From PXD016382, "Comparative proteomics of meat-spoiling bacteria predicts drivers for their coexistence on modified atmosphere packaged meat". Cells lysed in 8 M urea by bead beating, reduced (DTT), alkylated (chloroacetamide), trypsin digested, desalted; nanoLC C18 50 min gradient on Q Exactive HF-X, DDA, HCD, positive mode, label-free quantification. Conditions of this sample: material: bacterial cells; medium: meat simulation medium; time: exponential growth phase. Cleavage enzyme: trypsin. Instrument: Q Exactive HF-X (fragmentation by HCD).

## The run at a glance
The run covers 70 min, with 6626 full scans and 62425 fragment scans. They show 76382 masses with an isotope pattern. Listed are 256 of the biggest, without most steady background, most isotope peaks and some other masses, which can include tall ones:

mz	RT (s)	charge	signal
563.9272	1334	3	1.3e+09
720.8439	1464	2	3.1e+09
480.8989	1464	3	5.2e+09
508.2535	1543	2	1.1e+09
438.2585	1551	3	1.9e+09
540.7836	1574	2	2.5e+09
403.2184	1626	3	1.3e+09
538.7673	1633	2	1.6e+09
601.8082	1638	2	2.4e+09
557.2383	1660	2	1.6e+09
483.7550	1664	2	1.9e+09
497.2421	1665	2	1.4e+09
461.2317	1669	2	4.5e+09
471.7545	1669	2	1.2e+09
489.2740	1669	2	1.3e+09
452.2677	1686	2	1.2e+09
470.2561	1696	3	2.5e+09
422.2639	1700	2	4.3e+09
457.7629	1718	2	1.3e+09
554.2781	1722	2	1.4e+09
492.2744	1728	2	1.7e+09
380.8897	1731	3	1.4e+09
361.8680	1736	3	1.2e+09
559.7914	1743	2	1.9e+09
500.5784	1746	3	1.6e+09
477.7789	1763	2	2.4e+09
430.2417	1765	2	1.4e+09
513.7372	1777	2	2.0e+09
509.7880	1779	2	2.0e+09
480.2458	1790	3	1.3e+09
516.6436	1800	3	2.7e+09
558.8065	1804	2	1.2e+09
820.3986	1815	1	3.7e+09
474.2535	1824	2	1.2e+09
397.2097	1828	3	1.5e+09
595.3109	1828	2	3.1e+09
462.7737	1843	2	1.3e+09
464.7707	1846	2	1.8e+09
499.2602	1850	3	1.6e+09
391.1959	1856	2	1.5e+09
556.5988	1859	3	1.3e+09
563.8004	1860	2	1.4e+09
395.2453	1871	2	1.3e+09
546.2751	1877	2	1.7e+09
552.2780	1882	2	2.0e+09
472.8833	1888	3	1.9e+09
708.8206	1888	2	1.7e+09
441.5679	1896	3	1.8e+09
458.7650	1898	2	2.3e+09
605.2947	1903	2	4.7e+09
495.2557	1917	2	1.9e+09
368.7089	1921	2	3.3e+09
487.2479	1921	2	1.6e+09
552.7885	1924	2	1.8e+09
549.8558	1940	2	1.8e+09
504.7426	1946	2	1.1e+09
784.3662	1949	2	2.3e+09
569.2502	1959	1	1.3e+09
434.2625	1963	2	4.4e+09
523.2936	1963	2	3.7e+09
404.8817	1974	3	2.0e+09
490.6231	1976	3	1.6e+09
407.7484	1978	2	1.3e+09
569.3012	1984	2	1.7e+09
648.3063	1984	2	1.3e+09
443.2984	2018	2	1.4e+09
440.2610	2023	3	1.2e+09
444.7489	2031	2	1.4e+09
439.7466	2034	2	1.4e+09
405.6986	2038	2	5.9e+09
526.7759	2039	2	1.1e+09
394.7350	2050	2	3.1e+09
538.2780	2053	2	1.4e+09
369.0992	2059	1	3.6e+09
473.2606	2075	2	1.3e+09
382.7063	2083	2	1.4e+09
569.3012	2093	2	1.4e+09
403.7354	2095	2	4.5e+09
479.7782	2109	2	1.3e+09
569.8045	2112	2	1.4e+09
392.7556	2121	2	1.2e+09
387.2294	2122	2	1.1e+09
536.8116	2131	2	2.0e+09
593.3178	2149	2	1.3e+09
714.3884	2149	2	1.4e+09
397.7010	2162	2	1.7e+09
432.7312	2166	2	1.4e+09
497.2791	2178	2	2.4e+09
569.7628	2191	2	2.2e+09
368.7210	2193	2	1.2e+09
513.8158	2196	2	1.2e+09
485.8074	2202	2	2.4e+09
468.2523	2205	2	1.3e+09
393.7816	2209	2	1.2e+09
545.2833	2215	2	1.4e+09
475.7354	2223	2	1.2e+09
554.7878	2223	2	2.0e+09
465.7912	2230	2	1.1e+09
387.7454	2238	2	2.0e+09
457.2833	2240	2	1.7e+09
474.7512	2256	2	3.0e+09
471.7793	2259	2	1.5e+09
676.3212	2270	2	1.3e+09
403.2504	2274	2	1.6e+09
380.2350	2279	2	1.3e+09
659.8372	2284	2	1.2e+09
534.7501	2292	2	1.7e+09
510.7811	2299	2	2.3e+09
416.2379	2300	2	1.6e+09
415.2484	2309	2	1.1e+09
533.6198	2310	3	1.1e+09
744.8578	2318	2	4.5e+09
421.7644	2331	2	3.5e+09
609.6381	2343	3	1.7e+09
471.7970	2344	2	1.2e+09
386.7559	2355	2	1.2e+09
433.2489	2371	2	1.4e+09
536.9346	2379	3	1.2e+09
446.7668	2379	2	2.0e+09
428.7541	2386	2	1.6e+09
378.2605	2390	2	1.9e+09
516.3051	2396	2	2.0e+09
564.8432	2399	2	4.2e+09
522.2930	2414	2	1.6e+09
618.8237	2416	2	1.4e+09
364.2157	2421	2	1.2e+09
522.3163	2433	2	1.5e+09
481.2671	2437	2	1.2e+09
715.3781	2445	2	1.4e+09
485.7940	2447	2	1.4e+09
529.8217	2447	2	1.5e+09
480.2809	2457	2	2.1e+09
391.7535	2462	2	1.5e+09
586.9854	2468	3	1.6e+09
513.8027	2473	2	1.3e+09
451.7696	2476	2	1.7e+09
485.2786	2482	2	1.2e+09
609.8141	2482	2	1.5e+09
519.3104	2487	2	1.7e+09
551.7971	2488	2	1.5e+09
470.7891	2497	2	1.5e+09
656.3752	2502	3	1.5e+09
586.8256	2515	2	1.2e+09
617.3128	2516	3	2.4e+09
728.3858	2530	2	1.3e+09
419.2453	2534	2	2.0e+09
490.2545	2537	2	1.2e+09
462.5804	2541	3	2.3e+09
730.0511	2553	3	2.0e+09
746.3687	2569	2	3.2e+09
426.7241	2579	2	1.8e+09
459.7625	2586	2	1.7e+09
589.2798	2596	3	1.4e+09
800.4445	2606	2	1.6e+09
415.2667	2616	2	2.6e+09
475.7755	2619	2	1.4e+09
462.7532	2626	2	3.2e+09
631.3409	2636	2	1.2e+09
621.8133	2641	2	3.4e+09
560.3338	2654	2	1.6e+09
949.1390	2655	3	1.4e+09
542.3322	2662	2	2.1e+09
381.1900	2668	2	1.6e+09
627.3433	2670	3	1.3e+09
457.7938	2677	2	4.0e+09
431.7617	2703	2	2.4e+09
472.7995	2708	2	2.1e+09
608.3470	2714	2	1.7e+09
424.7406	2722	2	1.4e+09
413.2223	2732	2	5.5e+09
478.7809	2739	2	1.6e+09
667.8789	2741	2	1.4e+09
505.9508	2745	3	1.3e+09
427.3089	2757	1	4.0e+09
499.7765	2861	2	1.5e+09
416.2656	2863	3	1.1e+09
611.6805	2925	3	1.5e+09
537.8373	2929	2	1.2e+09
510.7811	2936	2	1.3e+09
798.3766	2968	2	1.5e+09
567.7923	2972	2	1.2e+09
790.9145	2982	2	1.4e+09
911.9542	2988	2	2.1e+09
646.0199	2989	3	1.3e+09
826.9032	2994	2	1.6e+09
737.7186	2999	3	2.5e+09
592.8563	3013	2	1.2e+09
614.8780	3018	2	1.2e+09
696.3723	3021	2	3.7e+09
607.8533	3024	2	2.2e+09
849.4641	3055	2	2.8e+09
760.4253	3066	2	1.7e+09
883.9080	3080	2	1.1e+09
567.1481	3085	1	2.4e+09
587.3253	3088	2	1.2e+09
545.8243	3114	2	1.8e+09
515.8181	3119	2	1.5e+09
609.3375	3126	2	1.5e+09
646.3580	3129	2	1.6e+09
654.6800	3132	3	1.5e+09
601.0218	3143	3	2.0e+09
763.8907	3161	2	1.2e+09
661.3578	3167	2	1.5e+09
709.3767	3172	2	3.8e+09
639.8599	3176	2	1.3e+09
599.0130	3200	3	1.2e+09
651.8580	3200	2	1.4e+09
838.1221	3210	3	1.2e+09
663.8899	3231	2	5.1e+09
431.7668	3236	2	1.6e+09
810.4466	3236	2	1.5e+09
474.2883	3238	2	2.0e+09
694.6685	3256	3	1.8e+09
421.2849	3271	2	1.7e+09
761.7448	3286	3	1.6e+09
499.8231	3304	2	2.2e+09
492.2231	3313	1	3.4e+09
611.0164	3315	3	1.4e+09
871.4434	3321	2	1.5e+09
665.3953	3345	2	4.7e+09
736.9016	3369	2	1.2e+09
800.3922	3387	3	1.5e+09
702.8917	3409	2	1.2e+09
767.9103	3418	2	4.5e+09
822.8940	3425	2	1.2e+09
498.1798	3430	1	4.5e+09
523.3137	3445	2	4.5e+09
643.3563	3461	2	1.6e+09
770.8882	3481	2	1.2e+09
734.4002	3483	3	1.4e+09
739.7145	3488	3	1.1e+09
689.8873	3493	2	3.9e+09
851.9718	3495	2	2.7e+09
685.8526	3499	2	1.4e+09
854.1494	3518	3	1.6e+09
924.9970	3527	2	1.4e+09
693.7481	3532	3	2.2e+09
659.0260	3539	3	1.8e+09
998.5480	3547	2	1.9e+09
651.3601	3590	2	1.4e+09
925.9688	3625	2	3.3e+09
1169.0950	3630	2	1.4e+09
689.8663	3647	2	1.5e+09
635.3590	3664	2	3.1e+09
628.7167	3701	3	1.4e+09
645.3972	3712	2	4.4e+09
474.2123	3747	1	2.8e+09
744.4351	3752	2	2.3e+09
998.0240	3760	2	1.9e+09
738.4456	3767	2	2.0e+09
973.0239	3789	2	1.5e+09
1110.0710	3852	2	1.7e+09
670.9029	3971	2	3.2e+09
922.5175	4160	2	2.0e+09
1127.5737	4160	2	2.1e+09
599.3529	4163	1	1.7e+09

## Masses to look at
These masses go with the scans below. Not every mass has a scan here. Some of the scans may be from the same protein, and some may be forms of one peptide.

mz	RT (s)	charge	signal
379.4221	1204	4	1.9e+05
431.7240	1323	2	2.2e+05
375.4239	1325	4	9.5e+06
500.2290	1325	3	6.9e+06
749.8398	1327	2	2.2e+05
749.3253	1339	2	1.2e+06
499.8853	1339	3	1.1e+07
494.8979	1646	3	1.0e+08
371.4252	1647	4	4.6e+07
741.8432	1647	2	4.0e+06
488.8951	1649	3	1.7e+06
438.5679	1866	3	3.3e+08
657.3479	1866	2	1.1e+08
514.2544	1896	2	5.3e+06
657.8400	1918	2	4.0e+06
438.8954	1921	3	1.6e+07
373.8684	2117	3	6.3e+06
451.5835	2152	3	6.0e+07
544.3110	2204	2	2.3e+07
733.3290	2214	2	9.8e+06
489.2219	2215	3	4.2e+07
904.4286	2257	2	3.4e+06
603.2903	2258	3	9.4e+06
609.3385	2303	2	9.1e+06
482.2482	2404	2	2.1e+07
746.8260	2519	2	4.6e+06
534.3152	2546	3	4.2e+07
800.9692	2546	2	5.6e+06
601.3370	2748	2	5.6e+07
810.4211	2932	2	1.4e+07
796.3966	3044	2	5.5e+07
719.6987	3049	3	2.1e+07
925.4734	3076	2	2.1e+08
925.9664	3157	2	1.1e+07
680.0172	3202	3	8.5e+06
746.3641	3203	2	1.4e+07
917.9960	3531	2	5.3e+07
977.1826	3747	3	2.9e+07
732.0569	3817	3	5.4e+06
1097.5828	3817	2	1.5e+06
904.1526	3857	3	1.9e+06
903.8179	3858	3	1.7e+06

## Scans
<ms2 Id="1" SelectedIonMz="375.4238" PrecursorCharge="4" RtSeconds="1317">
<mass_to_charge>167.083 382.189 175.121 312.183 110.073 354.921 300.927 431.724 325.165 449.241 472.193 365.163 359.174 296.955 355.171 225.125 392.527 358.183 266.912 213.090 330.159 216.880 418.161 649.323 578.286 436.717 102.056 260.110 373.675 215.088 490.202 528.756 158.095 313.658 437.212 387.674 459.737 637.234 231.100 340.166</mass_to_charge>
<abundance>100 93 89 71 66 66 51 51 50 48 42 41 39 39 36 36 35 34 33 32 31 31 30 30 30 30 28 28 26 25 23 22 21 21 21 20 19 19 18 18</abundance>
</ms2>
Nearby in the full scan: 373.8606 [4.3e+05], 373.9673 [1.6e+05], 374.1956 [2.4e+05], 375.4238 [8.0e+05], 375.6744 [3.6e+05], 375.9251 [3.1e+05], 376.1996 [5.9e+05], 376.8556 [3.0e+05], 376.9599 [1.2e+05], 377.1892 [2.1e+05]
Best hit: QMTEM(ox)VNAEHHR - very strong, 98%
Annotation: 102.06 [imm E]; 110.07 [imm H]; 158.10 [y1-NH3]; 175.12 [y1]; 213.09 [int TE-H2O]; 225.13 [y3 2+]; 231.10 [int TE]; 260.11 [b2]; 312.18 [y2]; 325.17 [y5 2+]; 373.68 [y6-NH3 2+]; 382.19 [y6 2+]; 431.72 [y7 2+]; 449.24 [y3]; 472.19 [b4-H2O]; 490.20 [b4]; 578.29 [y4]; 637.23 [b5]; 649.32 [y5]

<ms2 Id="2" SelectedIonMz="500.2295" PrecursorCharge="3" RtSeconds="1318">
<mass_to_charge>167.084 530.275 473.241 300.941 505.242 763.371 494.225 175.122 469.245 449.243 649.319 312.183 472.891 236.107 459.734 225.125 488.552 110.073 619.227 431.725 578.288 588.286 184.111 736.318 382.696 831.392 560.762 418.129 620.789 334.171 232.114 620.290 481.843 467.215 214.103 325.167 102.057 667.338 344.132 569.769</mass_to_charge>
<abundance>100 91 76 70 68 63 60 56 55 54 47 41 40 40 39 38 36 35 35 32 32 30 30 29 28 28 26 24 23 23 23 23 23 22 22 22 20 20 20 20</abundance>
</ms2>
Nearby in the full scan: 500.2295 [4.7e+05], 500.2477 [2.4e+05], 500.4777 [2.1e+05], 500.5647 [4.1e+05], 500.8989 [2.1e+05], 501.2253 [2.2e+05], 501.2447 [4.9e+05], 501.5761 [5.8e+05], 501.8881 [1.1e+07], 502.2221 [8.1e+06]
Same neutral mass as scan 1, in a different charge state and at about the same time. Shared peaks include scan 1's y1, y2, y3, y3 2+, y4, y5 2+ and y7 2+.
Best hit: QMTEM(ox)VNAEHHR - very strong, 99%
Annotation: 102.06 [imm E]; 110.07 [imm H]; 175.12 [y1]; 225.13 [y3 2+]; 232.11 [a2]; 312.18 [y2]; 325.17 [y5 2+]; 344.13 [b3-NH3]; 431.73 [y7 2+]; 449.24 [y3]; 473.24 [y8-CH4SO 2+]; 494.23 [p-H2O 3+]; 505.24 [y8 2+]; 560.76 [y9-H2O 2+]; 569.77 [y9 2+]; 578.29 [y4]; 588.29 [y10-CH4SO 2+]; 619.23 [b5-H2O]; 620.29 [y10 2+]; 620.79 [y10 2+ 13C]; 736.32 [b6]; 763.37 [y6]

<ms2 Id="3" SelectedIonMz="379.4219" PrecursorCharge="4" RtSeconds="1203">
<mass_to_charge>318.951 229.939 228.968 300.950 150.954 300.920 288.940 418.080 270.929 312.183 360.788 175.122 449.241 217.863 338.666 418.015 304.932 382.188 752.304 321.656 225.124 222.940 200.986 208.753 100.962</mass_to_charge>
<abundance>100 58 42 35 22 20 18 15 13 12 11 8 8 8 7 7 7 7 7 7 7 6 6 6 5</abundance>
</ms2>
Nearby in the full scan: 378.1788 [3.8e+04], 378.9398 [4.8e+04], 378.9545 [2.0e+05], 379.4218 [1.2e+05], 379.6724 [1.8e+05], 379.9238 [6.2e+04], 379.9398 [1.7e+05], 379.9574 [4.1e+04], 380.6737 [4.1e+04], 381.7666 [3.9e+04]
Relative to scan 2, this peptide measures about 15.99 Da heavier. Shared peaks include scan 2's y1, y2, y3 and y3 2+. Moved by the same mass: scan 2's b6 to 752.30.
Best hit: QM(ox)TEM(ox)VNAEHHR - strong, 90%
Annotation: 175.12 [y1]; 225.12 [y3 2+]; 312.18 [y2]; 382.19 [y6 2+]; 449.24 [y3]; 752.30 [b6]

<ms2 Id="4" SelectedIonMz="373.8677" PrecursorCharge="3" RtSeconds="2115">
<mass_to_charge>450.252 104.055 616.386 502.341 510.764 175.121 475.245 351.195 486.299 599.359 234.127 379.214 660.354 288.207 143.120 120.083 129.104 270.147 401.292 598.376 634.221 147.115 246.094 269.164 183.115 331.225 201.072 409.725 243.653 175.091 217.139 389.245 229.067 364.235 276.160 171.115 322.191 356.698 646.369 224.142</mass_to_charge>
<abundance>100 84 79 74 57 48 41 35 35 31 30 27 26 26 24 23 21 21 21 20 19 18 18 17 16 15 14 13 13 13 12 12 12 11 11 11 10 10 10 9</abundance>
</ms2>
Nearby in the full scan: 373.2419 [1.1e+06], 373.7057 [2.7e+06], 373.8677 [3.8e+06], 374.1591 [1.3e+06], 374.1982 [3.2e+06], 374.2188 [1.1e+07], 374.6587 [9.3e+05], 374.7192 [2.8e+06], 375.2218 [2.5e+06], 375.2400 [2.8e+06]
Best hit: VAMIQMDRR - moderate, 80%
Annotation: 104.06 [imm M]; 143.12 [a2]; 171.12 [b2]; 175.12 [y1]; 331.23 [y2]; 409.73 [y6 2+]; 475.25 [y7 2+]; 510.76 [y8 2+]

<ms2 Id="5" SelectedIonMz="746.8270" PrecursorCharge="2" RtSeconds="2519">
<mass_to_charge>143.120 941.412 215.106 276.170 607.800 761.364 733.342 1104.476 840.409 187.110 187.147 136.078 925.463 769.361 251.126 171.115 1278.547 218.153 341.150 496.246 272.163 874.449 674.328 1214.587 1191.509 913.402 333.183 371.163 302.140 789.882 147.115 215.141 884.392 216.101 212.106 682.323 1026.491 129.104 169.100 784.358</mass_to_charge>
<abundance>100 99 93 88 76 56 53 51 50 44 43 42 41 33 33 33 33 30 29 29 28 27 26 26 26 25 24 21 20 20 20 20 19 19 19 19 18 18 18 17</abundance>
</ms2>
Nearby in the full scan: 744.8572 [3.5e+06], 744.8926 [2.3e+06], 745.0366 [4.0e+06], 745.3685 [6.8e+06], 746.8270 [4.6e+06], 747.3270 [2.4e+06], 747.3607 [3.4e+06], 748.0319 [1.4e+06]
Best hit: VDSSYGDSWYDAK - very strong, 99%
Annotation: 129.10 [y1-H2O]; 136.08 [imm Y]; 147.12 [y1]; 187.11 [a2]; 215.11 [b2]; 218.15 [y2]; 302.14 [b3]; 333.18 [y3]; 371.16 [b4-H2O]; 496.25 [y4]; 682.32 [y5]; 769.36 [y6]; 884.39 [y7]; 941.41 [y8]; 1104.48 [y9]; 1191.51 [y10]; 1278.55 [y11]
Another precursor seems to contribute: MFPNELSGGEQQR/2 at m/z 746.86, with 674.33 [y6]; 761.36 [y7]; 874.45 [y8]; 1214.59 [y11]

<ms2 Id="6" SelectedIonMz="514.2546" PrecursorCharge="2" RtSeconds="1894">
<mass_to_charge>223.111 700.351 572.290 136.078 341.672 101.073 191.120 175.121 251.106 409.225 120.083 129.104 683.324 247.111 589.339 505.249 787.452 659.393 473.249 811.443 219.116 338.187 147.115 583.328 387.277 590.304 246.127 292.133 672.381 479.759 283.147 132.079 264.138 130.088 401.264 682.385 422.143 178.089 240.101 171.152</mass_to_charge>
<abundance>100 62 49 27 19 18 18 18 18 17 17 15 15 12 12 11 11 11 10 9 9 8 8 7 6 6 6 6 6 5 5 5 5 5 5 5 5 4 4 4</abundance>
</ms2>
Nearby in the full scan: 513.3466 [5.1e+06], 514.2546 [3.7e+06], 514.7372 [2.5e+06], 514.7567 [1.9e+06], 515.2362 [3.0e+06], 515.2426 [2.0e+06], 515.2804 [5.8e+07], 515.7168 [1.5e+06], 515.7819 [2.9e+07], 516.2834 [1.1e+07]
Best hit: QYM(ox)SDIVR - very strong, 98%
Annotation: 101.07 [a1]; 136.08 [imm Y]; 175.12 [y1]; 264.14 [a2]; 292.13 [b2]; 387.28 [y3]; 422.14 [b3-NH3]; 505.25 [p-H2O 2+]; 589.34 [y5]

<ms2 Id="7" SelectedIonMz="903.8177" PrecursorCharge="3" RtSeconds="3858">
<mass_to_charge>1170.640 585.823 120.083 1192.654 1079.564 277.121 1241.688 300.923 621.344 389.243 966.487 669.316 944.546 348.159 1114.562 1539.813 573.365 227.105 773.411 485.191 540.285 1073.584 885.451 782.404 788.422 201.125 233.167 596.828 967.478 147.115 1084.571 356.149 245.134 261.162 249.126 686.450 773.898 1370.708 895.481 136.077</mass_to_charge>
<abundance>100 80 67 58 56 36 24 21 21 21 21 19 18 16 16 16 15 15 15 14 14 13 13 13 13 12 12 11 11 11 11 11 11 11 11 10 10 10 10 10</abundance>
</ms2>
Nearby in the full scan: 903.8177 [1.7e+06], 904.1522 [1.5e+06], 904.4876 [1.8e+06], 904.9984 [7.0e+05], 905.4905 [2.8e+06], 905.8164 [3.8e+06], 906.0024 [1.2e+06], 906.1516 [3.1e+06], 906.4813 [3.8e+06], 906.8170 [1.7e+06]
Best hit: MLLQVHDELIFEAPEEEIAILEK - very strong, 99%
Annotation: 120.08 [imm F]; 147.12 [y1]; 227.11 [int PE]; 233.17 [int IF-CO]; 245.13 [b2]; 249.13 [int FE-CO]; 261.16 [int IF]; 277.12 [int FE]; 348.16 [int FEA]; 356.15 [int PEE]; 389.24 [y3]; 485.19 [int PEEE]; 540.29 [b9 2+]; 573.37 [y5]; 585.82 [y10 2+]; 596.83 [b10 2+]; 621.34 [y11 2+]; 669.32 [int PEEEIA]; 686.45 [y6]; 944.55 [y8]; 966.49 [b8]; 1073.58 [y9]; 1079.56 [b9]; 1170.64 [y10]; 1192.65 [b10]; 1241.69 [y11]; 1370.71 [y12]; 1539.81 [b13]

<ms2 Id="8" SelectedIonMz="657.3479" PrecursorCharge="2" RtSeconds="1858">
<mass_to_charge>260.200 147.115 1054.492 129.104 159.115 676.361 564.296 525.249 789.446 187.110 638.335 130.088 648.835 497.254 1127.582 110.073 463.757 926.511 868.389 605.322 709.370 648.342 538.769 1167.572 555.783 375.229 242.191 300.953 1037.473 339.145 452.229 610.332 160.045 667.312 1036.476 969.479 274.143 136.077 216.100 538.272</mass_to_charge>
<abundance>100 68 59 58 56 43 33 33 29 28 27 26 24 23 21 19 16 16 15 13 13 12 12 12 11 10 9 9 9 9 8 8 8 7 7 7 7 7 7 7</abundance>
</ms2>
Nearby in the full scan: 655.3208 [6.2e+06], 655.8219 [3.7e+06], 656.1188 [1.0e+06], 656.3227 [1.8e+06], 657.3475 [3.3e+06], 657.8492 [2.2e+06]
Best hit: SVSNHIATEDIK - very strong, 99%
Annotation: 110.07 [imm H]; 129.10 [y1-H2O]; 130.09 [y1-NH3]; 147.12 [y1]; 159.12 [a2]; 187.11 [b2]; 242.19 [y2-H2O]; 260.20 [y2]; 274.14 [b3]; 339.15 [int SNH]; 375.23 [y3]; 452.23 [int SNHI]; 463.76 [y8 2+]; 497.25 [a5]; 525.25 [b5]; 555.78 [y10-NH3 2+]; 564.30 [y10 2+]; 605.32 [y5]; 638.34 [b6]; 648.34 [p-H2O 2+]; 648.84 [p-NH3 2+]; 676.36 [y6]; 709.37 [b7]; 789.45 [y7]; 926.51 [y8]; 1036.48 [b10-H2O]; 1037.47 [b10-NH3]; 1054.49 [b10]; 1127.58 [y10]; 1167.57 [b11]

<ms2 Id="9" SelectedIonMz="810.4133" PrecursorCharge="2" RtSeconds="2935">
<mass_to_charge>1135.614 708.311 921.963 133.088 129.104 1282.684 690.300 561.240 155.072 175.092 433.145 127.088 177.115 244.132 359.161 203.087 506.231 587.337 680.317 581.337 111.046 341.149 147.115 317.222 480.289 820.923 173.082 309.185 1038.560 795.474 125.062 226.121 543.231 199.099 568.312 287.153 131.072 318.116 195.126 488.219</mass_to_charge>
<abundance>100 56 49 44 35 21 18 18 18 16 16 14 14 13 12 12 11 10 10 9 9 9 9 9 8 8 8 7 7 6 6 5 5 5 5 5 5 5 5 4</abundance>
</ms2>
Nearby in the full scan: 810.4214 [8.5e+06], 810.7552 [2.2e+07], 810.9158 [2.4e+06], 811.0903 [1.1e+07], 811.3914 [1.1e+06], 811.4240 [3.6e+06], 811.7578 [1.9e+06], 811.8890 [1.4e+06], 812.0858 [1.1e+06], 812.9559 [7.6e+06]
Best hit: KEAQTFIDTYFEK - weak, 60%
Annotation: 147.12 [y1]

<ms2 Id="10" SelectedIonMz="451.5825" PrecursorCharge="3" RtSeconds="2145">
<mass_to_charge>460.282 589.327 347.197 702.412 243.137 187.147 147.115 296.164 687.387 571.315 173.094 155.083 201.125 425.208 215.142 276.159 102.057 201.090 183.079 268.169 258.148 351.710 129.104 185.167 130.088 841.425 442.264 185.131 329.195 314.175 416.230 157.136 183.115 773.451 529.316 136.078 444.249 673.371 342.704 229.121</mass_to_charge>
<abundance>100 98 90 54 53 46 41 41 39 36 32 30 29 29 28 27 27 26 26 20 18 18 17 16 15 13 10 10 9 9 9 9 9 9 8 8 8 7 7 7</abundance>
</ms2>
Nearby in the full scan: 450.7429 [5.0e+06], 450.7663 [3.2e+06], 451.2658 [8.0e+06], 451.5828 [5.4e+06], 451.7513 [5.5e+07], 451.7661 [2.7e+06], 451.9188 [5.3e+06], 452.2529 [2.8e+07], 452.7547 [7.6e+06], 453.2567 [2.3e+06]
Best hit: VLADISNDQHLK - weak, 60%
Annotation: 130.09 [y1-NH3]; 147.12 [y1]; 185.17 [a2]; 841.43 [y7]

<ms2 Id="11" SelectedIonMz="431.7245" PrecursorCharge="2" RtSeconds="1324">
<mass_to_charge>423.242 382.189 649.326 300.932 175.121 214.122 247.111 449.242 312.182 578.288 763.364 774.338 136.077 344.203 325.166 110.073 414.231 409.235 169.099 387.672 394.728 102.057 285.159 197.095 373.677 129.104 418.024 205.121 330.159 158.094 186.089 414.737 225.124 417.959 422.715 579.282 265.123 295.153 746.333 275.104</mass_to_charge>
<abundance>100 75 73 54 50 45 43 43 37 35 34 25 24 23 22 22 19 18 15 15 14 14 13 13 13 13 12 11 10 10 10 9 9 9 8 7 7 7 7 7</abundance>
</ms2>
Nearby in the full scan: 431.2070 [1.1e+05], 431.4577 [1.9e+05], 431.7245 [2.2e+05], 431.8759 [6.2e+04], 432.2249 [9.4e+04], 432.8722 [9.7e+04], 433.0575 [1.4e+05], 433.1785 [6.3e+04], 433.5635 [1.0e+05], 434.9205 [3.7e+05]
Relative to scan 1, the neutral mass is about 636.23 Da lighter. The two peak together, so the shorter may have broken off the longer in the ion source. Shared peaks include scan 1's y1, y2, y3, y4, y5, y5 2+ and y6 2+.
Best hit: VNAEHHR - very strong, 99%
Annotation: 102.06 [imm E]; 110.07 [imm H]; 158.09 [y1-NH3]; 175.12 [y1]; 186.09 [int NA]; 197.10 [b2-NH3]; 214.12 [b2]; 285.16 [b3]; 295.15 [y2-NH3]; 312.18 [y2]; 325.17 [y5 2+]; 373.68 [y6-NH3 2+]; 382.19 [y6 2+]; 422.72 [p-H2O 2+]; 449.24 [y3]; 578.29 [y4]; 649.33 [y5]; 763.36 [y6]

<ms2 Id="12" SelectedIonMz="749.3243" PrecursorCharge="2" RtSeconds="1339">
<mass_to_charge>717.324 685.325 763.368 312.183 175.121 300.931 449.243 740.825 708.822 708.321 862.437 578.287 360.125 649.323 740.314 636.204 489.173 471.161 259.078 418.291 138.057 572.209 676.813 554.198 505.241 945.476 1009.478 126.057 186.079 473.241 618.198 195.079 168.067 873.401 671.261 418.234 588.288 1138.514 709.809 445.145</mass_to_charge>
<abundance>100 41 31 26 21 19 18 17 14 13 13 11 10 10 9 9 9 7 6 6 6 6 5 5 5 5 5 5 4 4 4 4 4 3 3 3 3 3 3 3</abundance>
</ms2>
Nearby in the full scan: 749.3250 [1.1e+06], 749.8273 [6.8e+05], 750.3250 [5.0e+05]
Against scan 1, the neutral mass is about 1.03 Da lighter. The peaks in common include scan 1's y1, y2, y3, y4 and y5. Shifted by that mass: that scan's b2 to 259.08, b4 to 489.17, b5 to 636.20.
Best hit: (pyro)-QM(ox)TEM(ox)VNAEHHR - very strong, 99%
Annotation: 175.12 [y1]; 195.08 [b2-CH4SO]; 259.08 [b2]; 312.18 [y2]; 360.13 [b3]; 449.24 [y3]; 471.16 [b4-H2O]; 473.24 [y8-CH4SO 2+]; 489.17 [b4]; 505.24 [y8 2+]; 572.21 [b5-CH4SO]; 578.29 [y4]; 618.20 [b5-H2O]; 636.20 [b5]; 649.32 [y5]; 717.32 [p-CH4SO 2+]; 740.31 [p-H2O 2+]; 763.37 [y6]; 862.44 [y7]; 945.48 [y8-CH4SO]; 1009.48 [y8]; 1138.51 [y9]

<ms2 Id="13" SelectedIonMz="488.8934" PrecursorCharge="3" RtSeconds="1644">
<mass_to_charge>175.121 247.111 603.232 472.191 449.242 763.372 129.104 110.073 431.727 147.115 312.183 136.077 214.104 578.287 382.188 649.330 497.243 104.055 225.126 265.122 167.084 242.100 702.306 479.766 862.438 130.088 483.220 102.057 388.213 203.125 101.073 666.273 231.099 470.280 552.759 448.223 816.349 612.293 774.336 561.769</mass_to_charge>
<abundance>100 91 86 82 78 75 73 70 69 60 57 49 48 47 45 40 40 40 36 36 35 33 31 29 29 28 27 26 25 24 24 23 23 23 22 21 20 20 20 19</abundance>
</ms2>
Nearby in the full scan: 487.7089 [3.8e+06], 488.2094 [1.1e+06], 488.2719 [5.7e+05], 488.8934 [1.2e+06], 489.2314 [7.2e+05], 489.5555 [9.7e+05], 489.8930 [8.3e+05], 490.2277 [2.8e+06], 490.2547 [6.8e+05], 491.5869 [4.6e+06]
Best hit: not identified

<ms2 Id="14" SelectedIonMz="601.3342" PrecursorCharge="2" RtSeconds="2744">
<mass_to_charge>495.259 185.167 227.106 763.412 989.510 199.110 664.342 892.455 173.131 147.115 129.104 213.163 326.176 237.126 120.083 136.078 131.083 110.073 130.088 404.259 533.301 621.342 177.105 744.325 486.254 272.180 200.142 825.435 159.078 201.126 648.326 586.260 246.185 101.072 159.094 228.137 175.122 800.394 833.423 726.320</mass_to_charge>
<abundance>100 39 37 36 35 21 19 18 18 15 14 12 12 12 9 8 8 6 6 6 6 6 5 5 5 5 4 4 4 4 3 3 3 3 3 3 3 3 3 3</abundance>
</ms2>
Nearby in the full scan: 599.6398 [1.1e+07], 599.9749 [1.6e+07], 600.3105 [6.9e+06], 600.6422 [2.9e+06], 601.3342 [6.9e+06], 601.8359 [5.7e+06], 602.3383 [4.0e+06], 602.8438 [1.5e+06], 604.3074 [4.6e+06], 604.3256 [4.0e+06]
Best hit: LVPEVMESAVK - very strong, 99%
Annotation: 129.10 [y1-H2O]; 130.09 [y1-NH3]; 131.08 [int SA-CO]; 147.12 [y1]; 159.08 [int SA]; 185.17 [a2]; 199.11 [int PE-CO]; 213.16 [b2]; 227.11 [int PE]; 246.19 [y2]; 326.18 [int VPE]; 404.26 [y4]; 486.25 [y9-H2O 2+]; 495.26 [y9 2+]; 533.30 [y5]; 586.26 [int PEVME]; 664.34 [y6]; 763.41 [y7]; 892.46 [y8]; 989.51 [y9]

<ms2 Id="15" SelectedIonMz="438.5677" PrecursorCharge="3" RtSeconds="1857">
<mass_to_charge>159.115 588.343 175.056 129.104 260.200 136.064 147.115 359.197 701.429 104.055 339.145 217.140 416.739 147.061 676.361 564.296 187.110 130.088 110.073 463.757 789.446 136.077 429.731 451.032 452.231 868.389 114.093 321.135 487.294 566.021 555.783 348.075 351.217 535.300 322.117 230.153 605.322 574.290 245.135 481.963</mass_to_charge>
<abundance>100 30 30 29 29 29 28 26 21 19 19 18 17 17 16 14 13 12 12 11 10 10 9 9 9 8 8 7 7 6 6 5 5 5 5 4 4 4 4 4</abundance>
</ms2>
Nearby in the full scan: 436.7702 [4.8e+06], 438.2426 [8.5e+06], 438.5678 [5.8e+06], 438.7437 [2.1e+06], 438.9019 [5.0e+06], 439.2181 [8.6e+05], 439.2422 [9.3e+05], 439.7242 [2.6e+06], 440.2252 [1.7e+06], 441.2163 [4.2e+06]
The same neutral mass as scan 8, at another charge and at about the same time. Recurring here: scan 8's b2, y1, y2, y5, y6, y7, y8 2+ and y10 2+.
Best hit: SVSNHIATEDIK - very strong, 99%
Annotation: 110.07 [imm H]; 129.10 [y1-H2O]; 130.09 [y1-NH3]; 147.12 [y1]; 159.12 [a2]; 187.11 [b2]; 260.20 [y2]; 321.14 [int SNH-H2O]; 339.15 [int SNH]; 452.23 [int SNHI]; 463.76 [y8 2+]; 555.78 [y10-NH3 2+]; 564.30 [y10 2+]; 605.32 [y5]; 676.36 [y6]; 789.45 [y7]

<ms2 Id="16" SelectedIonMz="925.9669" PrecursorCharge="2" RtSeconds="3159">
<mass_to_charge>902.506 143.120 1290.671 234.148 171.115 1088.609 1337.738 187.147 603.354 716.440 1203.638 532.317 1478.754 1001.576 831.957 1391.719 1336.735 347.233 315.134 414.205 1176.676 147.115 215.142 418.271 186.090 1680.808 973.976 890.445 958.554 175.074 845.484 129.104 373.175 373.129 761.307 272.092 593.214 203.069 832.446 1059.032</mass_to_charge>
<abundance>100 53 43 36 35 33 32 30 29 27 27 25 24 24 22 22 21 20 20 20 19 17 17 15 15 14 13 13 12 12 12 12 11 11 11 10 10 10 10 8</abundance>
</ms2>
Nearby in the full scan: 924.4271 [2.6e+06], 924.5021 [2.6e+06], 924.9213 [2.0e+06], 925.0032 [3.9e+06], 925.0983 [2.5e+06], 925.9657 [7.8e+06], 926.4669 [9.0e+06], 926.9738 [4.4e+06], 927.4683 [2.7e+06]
Best hit: AVN(deam)SSTSDSVGELANALSK - very strong, 98%
Annotation: 129.10 [y1-H2O]; 143.12 [a2]; 147.12 [y1]; 171.12 [b2]; 175.07 [int SS]; 186.09 [int AN]; 203.07 [int N(deam)S]; 234.15 [y2]; 347.23 [y3]; 373.18 [b4]; 418.27 [y4]; 532.32 [y5]; 603.35 [y6]; 716.44 [y7]; 845.48 [y8]; 890.45 [y18 2+]; 902.51 [y9]; 1001.58 [y10]; 1088.61 [y11]; 1203.64 [y12]; 1290.67 [y13]; 1391.72 [y14]; 1478.75 [y15]; 1680.81 [y17]

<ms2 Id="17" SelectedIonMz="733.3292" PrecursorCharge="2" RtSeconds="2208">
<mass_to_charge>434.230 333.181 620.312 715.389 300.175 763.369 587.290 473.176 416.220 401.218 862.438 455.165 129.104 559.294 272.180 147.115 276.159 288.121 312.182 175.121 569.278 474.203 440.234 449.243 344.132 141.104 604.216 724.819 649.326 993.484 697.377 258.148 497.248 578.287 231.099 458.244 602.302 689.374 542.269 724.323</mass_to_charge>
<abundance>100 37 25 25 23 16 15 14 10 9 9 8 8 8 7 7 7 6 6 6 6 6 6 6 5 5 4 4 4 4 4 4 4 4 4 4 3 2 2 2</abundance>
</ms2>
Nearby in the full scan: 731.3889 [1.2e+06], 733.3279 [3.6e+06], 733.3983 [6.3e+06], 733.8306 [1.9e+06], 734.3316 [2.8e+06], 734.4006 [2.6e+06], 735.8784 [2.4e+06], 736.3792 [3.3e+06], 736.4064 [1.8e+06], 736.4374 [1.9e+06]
Against scan 12, this peptide measures about 31.99 Da lighter. The peaks in common include scan 12's y1, y2, y3, y4, y5, y6 and y7. Shifted by that mass: scan 12's b5 to 604.22.
Best hit: (pyro)-QMTEMVNAEHHR - very strong, 99%
Annotation: 175.12 [y1]; 312.18 [y2]; 344.13 [b3]; 449.24 [y3]; 455.17 [b4-H2O]; 473.18 [b4]; 497.25 [y8 2+]; 578.29 [y4]; 604.22 [b5]; 649.33 [y5]; 724.32 [p-H2O 2+]; 724.82 [p-NH3 2+]; 763.37 [y6]; 862.44 [y7]; 993.48 [y8]

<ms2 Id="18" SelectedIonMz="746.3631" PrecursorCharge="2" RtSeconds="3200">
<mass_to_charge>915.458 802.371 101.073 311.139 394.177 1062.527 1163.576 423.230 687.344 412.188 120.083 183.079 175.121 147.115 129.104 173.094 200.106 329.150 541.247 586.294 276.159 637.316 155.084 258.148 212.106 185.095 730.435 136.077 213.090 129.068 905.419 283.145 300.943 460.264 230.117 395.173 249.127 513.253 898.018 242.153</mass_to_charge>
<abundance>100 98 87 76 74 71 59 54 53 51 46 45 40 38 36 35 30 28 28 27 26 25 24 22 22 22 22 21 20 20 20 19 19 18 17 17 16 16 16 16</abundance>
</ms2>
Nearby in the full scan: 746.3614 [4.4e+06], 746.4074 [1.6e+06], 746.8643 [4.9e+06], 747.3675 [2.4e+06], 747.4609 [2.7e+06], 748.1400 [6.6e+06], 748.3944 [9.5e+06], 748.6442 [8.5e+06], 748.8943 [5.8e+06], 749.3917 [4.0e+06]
Best hit: EAQTFIDTYFEK - very strong, 99%
Annotation: 101.07 [imm Q]; 120.08 [imm F]; 129.10 [y1-H2O]; 136.08 [imm Y]; 147.12 [y1]; 173.09 [a2]; 183.08 [b2-H2O]; 200.11 [int AQ]; 212.11 [int QT-H2O]; 230.12 [int QT]; 249.13 [int TF]; 258.15 [y2-H2O]; 276.16 [y2]; 311.14 [b3-H2O]; 329.15 [b3]; 412.19 [b4-H2O]; 423.23 [y3]; 586.29 [y4]; 637.32 [y10-H2O 2+]; 687.34 [y5]; 802.37 [y6]; 915.46 [y7]; 1062.53 [y8]; 1163.58 [y9]

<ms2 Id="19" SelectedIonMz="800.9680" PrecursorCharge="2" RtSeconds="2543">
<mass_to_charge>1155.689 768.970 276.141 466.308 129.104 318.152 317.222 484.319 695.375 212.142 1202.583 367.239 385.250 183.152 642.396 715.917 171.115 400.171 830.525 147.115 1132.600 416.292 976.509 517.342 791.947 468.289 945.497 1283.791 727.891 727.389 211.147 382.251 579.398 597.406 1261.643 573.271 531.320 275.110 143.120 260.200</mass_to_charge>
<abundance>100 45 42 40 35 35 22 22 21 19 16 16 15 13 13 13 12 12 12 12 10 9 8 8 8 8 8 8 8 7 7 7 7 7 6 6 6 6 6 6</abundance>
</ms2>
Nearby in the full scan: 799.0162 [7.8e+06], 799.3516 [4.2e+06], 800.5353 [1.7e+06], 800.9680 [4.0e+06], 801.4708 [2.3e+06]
Best hit: AVM(ox)KPVEGTILTVAR - strong, 90%
Annotation: 143.12 [a2]; 171.12 [b2]; 318.15 [b3]; 382.25 [b4-CH4SO]; 385.25 [int GTIL]; 642.40 [y12 2+]; 715.92 [y13 2+]; 768.97 [p-CH4SO 2+]; 830.53 [y8]; 1155.69 [y11]; 1283.79 [y12]

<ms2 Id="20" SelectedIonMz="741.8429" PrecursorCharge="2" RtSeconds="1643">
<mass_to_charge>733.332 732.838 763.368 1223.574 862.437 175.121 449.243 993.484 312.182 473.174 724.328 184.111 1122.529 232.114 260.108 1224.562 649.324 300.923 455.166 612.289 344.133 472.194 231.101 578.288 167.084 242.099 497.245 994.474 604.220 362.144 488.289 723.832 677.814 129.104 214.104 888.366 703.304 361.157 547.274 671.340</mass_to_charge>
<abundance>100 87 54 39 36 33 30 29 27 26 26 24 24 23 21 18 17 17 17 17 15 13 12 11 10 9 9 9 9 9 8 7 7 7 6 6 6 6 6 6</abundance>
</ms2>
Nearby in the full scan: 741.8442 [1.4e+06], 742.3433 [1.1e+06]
Relative to scan 1, this peptide measures about 15.99 Da lighter. The peaks in common include that scan's b2, y1, y2, y3, y4 and y5.
Best hit: QMTEMVNAEHHR - very strong, 99%
Annotation: 175.12 [y1]; 231.10 [int TE]; 232.11 [a2]; 242.10 [b2-H2O]; 260.11 [b2]; 312.18 [y2]; 344.13 [b3-NH3]; 361.16 [b3]; 362.14 [int MTE]; 449.24 [y3]; 472.19 [b4-H2O]; 473.17 [b4-NH3]; 497.25 [y8 2+]; 578.29 [y4]; 604.22 [b5-NH3]; 612.29 [y10 2+]; 649.32 [y5]; 677.81 [y11 2+]; 732.84 [p-H2O 2+]; 733.33 [p-NH3 2+]; 763.37 [y6]; 862.44 [y7]; 888.37 [b8-NH3]; 993.48 [y8]; 1122.53 [y9]; 1223.57 [y10]

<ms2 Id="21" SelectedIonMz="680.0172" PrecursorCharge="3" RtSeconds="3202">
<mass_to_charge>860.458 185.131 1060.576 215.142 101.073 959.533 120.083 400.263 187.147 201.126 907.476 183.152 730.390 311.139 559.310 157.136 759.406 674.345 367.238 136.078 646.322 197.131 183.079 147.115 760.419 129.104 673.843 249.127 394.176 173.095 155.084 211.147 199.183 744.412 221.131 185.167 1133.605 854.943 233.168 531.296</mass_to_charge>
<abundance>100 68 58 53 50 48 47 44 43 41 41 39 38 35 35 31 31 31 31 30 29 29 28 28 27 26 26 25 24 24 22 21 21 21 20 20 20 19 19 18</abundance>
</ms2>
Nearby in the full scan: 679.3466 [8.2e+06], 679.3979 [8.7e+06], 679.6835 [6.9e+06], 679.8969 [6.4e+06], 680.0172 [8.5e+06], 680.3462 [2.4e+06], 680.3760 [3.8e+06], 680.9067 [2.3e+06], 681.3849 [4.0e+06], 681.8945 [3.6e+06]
Best hit: EAQTFIDTYFEKYPGVK at M+2 - moderate, 75%
Annotation: 120.08 [imm F]; 129.10 [y1-H2O]; 136.08 [imm Y]; 147.12 [y1]; 173.10 [a2]; 183.08 [b2-H2O]; 311.14 [b3-H2O]; 400.26 [y4]; 673.84 [y11 2+]; 674.35 [y11 2+ 13C]; 730.39 [y12 2+]

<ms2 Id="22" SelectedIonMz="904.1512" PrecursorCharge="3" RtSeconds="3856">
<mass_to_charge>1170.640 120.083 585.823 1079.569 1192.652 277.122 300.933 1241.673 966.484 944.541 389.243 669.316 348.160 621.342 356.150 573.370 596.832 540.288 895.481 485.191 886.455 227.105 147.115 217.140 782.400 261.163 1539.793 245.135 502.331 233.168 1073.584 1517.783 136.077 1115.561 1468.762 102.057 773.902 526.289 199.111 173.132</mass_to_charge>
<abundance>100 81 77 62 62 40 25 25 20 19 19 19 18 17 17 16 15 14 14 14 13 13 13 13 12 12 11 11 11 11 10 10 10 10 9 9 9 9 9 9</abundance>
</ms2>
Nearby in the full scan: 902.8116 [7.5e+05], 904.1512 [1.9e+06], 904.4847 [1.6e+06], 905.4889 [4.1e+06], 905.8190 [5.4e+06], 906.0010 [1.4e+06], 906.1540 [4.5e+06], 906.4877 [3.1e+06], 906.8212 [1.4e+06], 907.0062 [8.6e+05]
Best hit: MLLQVHDELIFEAPEEEIAILEK at M+1 - very strong, 99%
Annotation: 102.06 [imm E]; 120.08 [imm F]; 147.12 [y1]; 199.11 [int PE-CO]; 217.14 [a2]; 227.11 [int PE]; 233.17 [int IF-CO]; 245.14 [b2]; 261.16 [int IF]; 277.12 [int FE]; 348.16 [int FEA]; 356.15 [int PEE]; 389.24 [y3]; 485.19 [int PEEE]; 502.33 [y4]; 540.29 [b9 2+]; 573.37 [y5]; 585.82 [y10 2+]; 596.83 [b10 2+]; 621.34 [y11 2+]; 669.32 [int PEEEIA]; 944.54 [y8]; 966.48 [b8]; 1073.58 [y9]; 1079.57 [b9]; 1170.64 [y10]; 1192.65 [b10]; 1241.67 [y11]; 1468.76 [b12]; 1517.78 [y13]; 1539.79 [b13]

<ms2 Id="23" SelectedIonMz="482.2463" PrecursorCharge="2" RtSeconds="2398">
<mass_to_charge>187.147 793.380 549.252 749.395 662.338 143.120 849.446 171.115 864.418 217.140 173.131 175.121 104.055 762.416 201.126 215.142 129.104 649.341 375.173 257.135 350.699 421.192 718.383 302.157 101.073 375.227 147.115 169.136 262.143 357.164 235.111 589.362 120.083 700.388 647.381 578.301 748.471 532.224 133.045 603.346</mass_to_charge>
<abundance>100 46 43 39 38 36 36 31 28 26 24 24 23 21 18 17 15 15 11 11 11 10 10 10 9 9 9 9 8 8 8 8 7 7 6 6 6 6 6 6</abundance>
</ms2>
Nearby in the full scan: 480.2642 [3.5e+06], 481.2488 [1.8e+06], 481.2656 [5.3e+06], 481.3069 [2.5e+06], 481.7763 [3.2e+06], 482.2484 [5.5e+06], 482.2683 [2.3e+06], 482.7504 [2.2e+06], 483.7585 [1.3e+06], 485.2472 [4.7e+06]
Best hit: VAMIQMDR - very strong, 99%
Annotation: 101.07 [imm Q]; 104.06 [imm M]; 143.12 [a2]; 171.12 [b2]; 175.12 [y1]; 302.16 [b3]; 421.19 [y3]; 532.22 [y4-NH3]; 549.25 [y4]; 662.34 [y5]; 793.38 [y6]; 864.42 [y7]

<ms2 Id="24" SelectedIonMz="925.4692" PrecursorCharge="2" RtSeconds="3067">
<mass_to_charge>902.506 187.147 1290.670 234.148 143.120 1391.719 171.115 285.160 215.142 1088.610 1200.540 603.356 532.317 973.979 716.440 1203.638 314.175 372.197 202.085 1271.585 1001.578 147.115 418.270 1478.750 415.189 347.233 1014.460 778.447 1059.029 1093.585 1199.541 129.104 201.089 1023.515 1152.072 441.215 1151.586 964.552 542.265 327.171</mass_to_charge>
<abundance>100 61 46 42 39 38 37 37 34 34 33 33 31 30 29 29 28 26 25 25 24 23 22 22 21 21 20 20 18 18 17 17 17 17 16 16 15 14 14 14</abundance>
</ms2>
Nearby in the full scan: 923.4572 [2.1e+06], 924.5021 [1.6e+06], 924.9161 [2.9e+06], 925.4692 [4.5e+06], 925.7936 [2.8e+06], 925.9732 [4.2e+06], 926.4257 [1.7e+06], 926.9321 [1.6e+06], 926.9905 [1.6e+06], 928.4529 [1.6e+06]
Relative to scan 16, this peptide measures about 1.00 Da lighter. Shared peaks include scan 16's y7, y9, y10, y11, y12, y13, y14 and y15.
Best hit: AVNSSTSDSVGELANALSK - very strong, 99%
Annotation: 129.10 [y1-H2O]; 143.12 [a2]; 147.12 [y1]; 171.12 [b2]; 202.09 [int NS]; 234.15 [y2]; 285.16 [b3]; 314.18 [int ELA]; 347.23 [y3]; 372.20 [b4]; 418.27 [y4]; 441.22 [b5-H2O]; 532.32 [y5]; 542.27 [b6-H2O]; 603.36 [y6]; 716.44 [y7]; 902.51 [y9]; 1001.58 [y10]; 1088.61 [y11]; 1203.64 [y12]; 1290.67 [y13]; 1391.72 [y14]; 1478.75 [y15]

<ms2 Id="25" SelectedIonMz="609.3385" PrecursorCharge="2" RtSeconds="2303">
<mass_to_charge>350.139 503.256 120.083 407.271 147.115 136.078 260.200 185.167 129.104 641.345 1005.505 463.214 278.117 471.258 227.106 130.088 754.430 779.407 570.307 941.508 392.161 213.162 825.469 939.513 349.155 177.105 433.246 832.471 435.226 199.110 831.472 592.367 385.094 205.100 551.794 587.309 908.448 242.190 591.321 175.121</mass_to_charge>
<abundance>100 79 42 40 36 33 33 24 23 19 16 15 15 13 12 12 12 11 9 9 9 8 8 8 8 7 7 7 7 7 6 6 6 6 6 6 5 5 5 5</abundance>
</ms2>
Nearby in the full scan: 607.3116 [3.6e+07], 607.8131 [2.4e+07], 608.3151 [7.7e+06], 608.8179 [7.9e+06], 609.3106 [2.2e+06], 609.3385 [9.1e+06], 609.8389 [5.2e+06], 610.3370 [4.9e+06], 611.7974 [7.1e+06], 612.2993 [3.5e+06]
Compared with scan 14, the neutral mass is about 16.01 Da heavier. The peaks in common include scan 14's b2 and y1. Moved by the same mass, divided by the ion's charge: scan 14's y7 to 779.41, y8 to 908.45, y9 to 1005.51, y9 2+ to 503.26.
Best hit: LVPEVM(ox)ESAVK - strong, 90%
Annotation: 129.10 [y1-H2O]; 130.09 [y1-NH3]; 147.12 [y1]; 185.17 [a2]; 213.16 [b2]; 471.26 [y9-CH4SO 2+]; 503.26 [y9 2+]; 779.41 [y7]; 908.45 [y8]; 941.51 [y9-CH4SO]; 1005.51 [y9]

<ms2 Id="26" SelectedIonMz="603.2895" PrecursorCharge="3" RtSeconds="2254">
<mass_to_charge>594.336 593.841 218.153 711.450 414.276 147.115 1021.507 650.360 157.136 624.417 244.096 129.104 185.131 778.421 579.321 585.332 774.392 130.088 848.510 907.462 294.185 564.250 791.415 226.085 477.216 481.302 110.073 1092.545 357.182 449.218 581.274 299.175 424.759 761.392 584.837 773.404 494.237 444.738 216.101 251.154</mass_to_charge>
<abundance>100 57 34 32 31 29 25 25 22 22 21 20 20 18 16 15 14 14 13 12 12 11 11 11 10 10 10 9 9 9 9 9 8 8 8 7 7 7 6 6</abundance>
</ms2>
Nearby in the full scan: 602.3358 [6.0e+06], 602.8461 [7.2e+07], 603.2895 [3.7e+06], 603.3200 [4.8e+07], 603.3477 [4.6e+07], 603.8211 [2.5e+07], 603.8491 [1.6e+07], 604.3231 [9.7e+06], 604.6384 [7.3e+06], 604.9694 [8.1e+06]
Best hit: EAFLEGQDIHSSTAM(ox)R - weak, 60%
Annotation: 110.07 [imm H]; 477.22 [y4-NH3]; 494.24 [y4]; 564.25 [y5-NH3]; 581.27 [y5]

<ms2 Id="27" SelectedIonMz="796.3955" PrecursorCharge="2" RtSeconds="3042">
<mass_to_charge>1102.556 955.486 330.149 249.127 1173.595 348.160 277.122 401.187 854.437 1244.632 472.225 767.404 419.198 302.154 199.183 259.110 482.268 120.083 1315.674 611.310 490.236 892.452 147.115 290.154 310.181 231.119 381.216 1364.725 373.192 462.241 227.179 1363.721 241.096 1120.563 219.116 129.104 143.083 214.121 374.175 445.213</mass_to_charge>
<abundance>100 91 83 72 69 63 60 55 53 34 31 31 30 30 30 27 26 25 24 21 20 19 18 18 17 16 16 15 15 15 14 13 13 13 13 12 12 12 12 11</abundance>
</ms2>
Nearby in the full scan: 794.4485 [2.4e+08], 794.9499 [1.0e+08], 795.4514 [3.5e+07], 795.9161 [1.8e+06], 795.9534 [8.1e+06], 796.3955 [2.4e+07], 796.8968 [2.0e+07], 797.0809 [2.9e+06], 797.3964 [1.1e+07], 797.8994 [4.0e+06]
Best hit: EFAAAFTSGVETAYK - very strong, 99%
Annotation: 120.08 [imm F]; 129.10 [y1-H2O]; 143.08 [int AA]; 147.12 [y1]; 214.12 [int AAA]; 219.12 [int FA]; 249.13 [a2]; 259.11 [b2-H2O]; 277.12 [b2]; 290.15 [int FAA]; 310.18 [y2]; 330.15 [b3-H2O]; 348.16 [b3]; 381.22 [y3]; 401.19 [b4-H2O]; 419.20 [b4]; 462.24 [a5]; 472.23 [b5-H2O]; 482.27 [y4]; 490.24 [b5]; 611.31 [y5]; 767.40 [y7]; 854.44 [y8]; 955.49 [y9]; 1102.56 [y10]; 1173.60 [y11]; 1244.63 [y12]; 1315.67 [y13]

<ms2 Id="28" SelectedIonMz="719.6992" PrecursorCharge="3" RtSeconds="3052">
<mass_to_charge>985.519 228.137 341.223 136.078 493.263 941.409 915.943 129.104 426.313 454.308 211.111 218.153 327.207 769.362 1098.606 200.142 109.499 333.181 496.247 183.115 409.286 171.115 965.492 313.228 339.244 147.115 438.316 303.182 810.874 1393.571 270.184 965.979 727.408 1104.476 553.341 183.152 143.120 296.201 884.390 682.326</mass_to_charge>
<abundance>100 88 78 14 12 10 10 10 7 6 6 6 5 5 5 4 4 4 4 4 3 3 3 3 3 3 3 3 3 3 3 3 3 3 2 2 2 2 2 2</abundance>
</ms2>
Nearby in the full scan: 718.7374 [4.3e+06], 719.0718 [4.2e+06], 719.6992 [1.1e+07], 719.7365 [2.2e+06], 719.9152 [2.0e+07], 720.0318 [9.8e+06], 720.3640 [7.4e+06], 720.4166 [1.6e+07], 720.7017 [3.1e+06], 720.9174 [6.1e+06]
Relative to scan 5, this peptide measures about 664.44 Da heavier. Shared peaks include that scan's y2, y3, y4, y5, y6, y7, y8 and y9.
Best hit: LNVPLKVDSSYGDSWYDAK - very strong, 99%
Annotation: 129.10 [y1-H2O]; 136.08 [imm Y]; 147.12 [y1]; 200.14 [a2]; 211.11 [b2-NH3]; 218.15 [y2]; 228.14 [b2]; 327.21 [b3]; 333.18 [y3]; 339.24 [int PLK]; 438.32 [int VPLK]; 496.25 [y4]; 553.34 [int PLKVD]; 682.33 [y5]; 769.36 [y6]; 810.87 [y14 2+]; 884.39 [y7]; 915.94 [y16 2+]; 941.41 [y8]; 1104.48 [y9]; 1393.57 [y12]

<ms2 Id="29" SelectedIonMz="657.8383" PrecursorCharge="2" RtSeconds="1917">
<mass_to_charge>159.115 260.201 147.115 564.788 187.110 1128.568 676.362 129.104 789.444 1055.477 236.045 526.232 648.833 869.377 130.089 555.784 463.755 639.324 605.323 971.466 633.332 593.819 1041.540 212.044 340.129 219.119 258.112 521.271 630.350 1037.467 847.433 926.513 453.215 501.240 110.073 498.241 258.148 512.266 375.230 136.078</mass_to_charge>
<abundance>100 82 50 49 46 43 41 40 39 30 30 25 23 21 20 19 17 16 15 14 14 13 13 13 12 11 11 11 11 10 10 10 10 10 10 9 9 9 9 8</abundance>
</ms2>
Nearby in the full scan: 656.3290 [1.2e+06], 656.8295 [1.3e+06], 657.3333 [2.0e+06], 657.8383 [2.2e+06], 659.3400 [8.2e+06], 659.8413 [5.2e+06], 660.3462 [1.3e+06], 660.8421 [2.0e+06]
Relative to scan 15, the neutral mass is about 0.98 Da heavier. The peaks in common include scan 15's b2, y1, y2, y5, y6, y7 and y8 2+. Shifted by that mass, divided by the ion's charge: scan 15's y10 2+ to 564.79.
Best hit: SVSN(deam)HIATEDIK - very strong, 99%
Annotation: 110.07 [imm H]; 129.10 [y1-H2O]; 130.09 [y1-NH3]; 147.12 [y1]; 159.12 [a2]; 187.11 [b2]; 260.20 [y2]; 340.13 [int SN(deam)H]; 375.23 [y3]; 453.22 [int SN(deam)HI]; 463.76 [y8 2+]; 498.24 [a5]; 512.27 [y9-H2O 2+]; 521.27 [y9 2+]; 526.23 [b5]; 555.78 [y10-H2O 2+]; 564.79 [y10 2+]; 605.32 [y5]; 639.32 [b6]; 648.83 [p-H2O 2+]; 676.36 [y6]; 789.44 [y7]; 926.51 [y8]; 1037.47 [b10-H2O]; 1041.54 [y9]; 1055.48 [b10]; 1128.57 [y10]

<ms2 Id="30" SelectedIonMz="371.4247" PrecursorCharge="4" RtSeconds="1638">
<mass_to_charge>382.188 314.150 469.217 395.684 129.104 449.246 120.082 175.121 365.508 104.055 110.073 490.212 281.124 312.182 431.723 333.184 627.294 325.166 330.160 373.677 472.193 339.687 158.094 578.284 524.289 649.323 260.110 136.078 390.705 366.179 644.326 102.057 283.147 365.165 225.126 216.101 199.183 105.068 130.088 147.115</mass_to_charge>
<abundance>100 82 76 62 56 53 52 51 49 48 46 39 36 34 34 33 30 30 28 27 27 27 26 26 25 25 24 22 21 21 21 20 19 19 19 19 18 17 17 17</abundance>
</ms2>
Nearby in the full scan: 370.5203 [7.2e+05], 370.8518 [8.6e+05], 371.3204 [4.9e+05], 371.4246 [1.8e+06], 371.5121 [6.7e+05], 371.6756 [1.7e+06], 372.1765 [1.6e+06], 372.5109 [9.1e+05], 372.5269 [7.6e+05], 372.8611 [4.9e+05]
Same neutral mass as scan 20, at another charge and at about the same time. Recurring here: scan 20's b2, y1, y2, y3, y4 and y5.
Best hit: QMTEMVNAEHHR - very strong, 99%
Annotation: 102.06 [imm E]; 104.06 [imm M]; 110.07 [imm H]; 158.09 [y1-NH3]; 175.12 [y1]; 225.13 [y3 2+]; 260.11 [b2]; 312.18 [y2]; 325.17 [y5 2+]; 373.68 [y6-NH3 2+]; 382.19 [y6 2+]; 431.72 [y7 2+]; 449.25 [y3]; 472.19 [b4-H2O]; 578.28 [y4]; 649.32 [y5]

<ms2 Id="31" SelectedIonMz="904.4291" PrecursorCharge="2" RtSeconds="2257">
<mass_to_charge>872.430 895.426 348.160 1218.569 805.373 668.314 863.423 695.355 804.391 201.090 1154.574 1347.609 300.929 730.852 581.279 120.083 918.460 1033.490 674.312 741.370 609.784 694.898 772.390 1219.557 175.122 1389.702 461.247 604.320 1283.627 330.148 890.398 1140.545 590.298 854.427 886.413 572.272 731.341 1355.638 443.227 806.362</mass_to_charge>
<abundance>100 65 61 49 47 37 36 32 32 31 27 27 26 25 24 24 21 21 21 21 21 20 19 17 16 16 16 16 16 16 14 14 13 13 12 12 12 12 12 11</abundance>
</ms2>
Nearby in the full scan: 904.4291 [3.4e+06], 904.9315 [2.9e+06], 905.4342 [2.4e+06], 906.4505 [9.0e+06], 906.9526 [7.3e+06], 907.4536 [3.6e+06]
Best hit: EAFLEGQDIHSSTAM(ox)R - very strong, 99%
Annotation: 120.08 [imm F]; 175.12 [y1]; 201.09 [b2]; 330.15 [b3-H2O]; 348.16 [b3]; 461.25 [b4]; 581.28 [y5]; 609.78 [y11 2+]; 668.31 [y6]; 674.31 [y12 2+]; 730.85 [y13 2+]; 741.37 [y7-CH4SO]; 772.39 [y14-CH4SO 2+]; 804.39 [y14 2+]; 805.37 [y7]; 872.43 [p-CH4SO 2+]; 890.40 [b8]; 895.43 [p-H2O 2+]; 918.46 [y8]; 1033.49 [y9]; 1140.55 [b10]; 1154.57 [y11-CH4SO]; 1218.57 [y11]; 1347.61 [y12]

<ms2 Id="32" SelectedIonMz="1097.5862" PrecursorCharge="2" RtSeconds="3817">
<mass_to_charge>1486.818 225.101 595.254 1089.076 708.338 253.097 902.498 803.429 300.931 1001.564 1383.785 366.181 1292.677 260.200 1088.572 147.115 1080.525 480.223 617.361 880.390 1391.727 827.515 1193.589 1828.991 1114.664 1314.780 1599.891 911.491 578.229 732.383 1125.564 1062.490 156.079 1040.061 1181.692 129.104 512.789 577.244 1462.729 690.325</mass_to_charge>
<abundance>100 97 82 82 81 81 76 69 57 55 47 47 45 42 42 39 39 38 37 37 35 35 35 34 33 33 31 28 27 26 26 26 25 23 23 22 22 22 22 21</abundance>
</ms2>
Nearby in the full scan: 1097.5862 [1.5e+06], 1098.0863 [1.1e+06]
Best hit: N(deam)HLNDIGDSLLVVADDEIIK - very strong, 99%
Annotation: 129.10 [y1-H2O]; 147.12 [y1]; 225.10 [a2]; 253.10 [b2]; 260.20 [y2]; 366.18 [b3]; 480.22 [b4]; 577.24 [b5-H2O]; 578.23 [b5-NH3]; 595.25 [b5]; 617.36 [y5]; 690.33 [b6-H2O]; 708.34 [b6]; 732.38 [y6]; 803.43 [y7]; 880.39 [b8]; 902.50 [y8]; 1001.56 [y9]; 1040.06 [y19 2+]; 1062.49 [b10-H2O]; 1080.53 [b10]; 1088.57 [p-H2O 2+]; 1089.08 [p-NH3 2+]; 1114.66 [y10]; 1193.59 [b11]; 1292.68 [b12]; 1314.78 [y12]; 1391.73 [b13]; 1486.82 [y14]; 1599.89 [y15]; 1828.99 [y17]

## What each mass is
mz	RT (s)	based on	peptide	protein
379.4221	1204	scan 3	QM(ox)TEM(ox)VNAEHHR	DAK2 domain-containing protein (A0AAW9K3M9)
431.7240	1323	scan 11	VNAEHHR	DAK2 domain-containing protein (A0AAW9K3M9)
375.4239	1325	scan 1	QMTEM(ox)VNAEHHR	DAK2 domain-containing protein (A0AAW9K3M9)
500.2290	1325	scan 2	QMTEM(ox)VNAEHHR	DAK2 domain-containing protein (A0AAW9K3M9)
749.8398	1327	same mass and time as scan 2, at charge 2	QMTEM(ox)VNAEHHR	DAK2 domain-containing protein (A0AAW9K3M9)
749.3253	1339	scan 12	(pyro)-QM(ox)TEM(ox)VNAEHHR	DAK2 domain-containing protein (A0AAW9K3M9)
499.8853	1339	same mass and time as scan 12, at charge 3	(pyro)-QM(ox)TEM(ox)VNAEHHR	DAK2 domain-containing protein (A0AAW9K3M9)
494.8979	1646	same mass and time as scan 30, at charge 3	QMTEMVNAEHHR	DAK2 domain-containing protein (A0AAW9K3M9)
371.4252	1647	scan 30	QMTEMVNAEHHR	DAK2 domain-containing protein (A0AAW9K3M9)
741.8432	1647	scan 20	QMTEMVNAEHHR	DAK2 domain-containing protein (A0AAW9K3M9)
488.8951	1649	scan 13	no label	-
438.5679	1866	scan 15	SVSNHIATEDIK	DAK2 domain-containing protein (A0AAW9K3M9)
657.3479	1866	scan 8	SVSNHIATEDIK	DAK2 domain-containing protein (A0AAW9K3M9)
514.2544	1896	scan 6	QYM(ox)SDIVR	polA
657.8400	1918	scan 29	SVSN(deam)HIATEDIK	DAK2 domain-containing protein (A0AAW9K3M9)
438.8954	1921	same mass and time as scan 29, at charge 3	SVSN(deam)HIATEDIK	DAK2 domain-containing protein (A0AAW9K3M9)
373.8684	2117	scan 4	VAMIQMDRR (uncertain)	polA, if the peptide is right
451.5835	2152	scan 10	VLADISNDQHLK (uncertain)	polA, if the peptide is right
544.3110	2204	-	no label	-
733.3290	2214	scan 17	(pyro)-QMTEMVNAEHHR	DAK2 domain-containing protein (A0AAW9K3M9)
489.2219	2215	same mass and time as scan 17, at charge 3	(pyro)-QMTEMVNAEHHR	DAK2 domain-containing protein (A0AAW9K3M9)
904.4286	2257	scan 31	EAFLEGQDIHSSTAM(ox)R	polA
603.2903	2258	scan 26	EAFLEGQDIHSSTAM(ox)R (uncertain)	polA, if the peptide is right
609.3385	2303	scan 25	LVPEVM(ox)ESAVK	polA
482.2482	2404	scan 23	VAMIQMDR	polA
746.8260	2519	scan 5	VDSSYGDSWYDAK	polA
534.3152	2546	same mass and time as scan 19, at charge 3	AVM(ox)KPVEGTILTVAR	DAK2 domain-containing protein (A0AAW9K3M9)
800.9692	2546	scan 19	AVM(ox)KPVEGTILTVAR	DAK2 domain-containing protein (A0AAW9K3M9)
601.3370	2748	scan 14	LVPEVMESAVK	polA
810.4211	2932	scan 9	KEAQTFIDTYFEK (uncertain)	polA, if the peptide is right
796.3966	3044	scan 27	EFAAAFTSGVETAYK	DAK2 domain-containing protein (A0AAW9K3M9)
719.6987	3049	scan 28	LNVPLKVDSSYGDSWYDAK	polA
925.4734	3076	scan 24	AVNSSTSDSVGELANALSK	DAK2 domain-containing protein (A0AAW9K3M9)
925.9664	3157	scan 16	AVN(deam)SSTSDSVGELANALSK	DAK2 domain-containing protein (A0AAW9K3M9)
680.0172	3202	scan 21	EAQTFIDTYFEKYPGVK at M+2 (uncertain)	polA, if the peptide is right
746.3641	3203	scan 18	EAQTFIDTYFEK	polA
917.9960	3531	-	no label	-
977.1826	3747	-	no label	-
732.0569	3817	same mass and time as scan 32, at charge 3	N(deam)HLNDIGDSLLVVADDEIIK	DAK2 domain-containing protein (A0AAW9K3M9)
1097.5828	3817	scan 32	N(deam)HLNDIGDSLLVVADDEIIK	DAK2 domain-containing protein (A0AAW9K3M9)
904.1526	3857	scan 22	MLLQVHDELIFEAPEEEIAILEK at M+1	polA
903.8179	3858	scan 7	MLLQVHDELIFEAPEEEIAILEK	polA

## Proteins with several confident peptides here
- Scans 1, 2, 3, 8, 11, 12, 15, 16, 17, 19, 20, 24, 27, 29, 30 and 32: 7 peptides of DAK2 domain-containing protein (RAK27_17205, A0AAW9K3M9). These scans cover residues 56-74, 109-138, 219-242 and 270-289 of its 555 residues.
- Scans 5, 6, 7, 14, 18, 22, 23, 25, 28 and 31: 8 peptides of DNA polymerase I (polA, A0AAW9K2K1). These scans cover residues 682-697, 741-752, 758-765, 816-823 and 834-886 of its 886 residues. Scans 4, 9, 10, 21 and 26 may belong here too.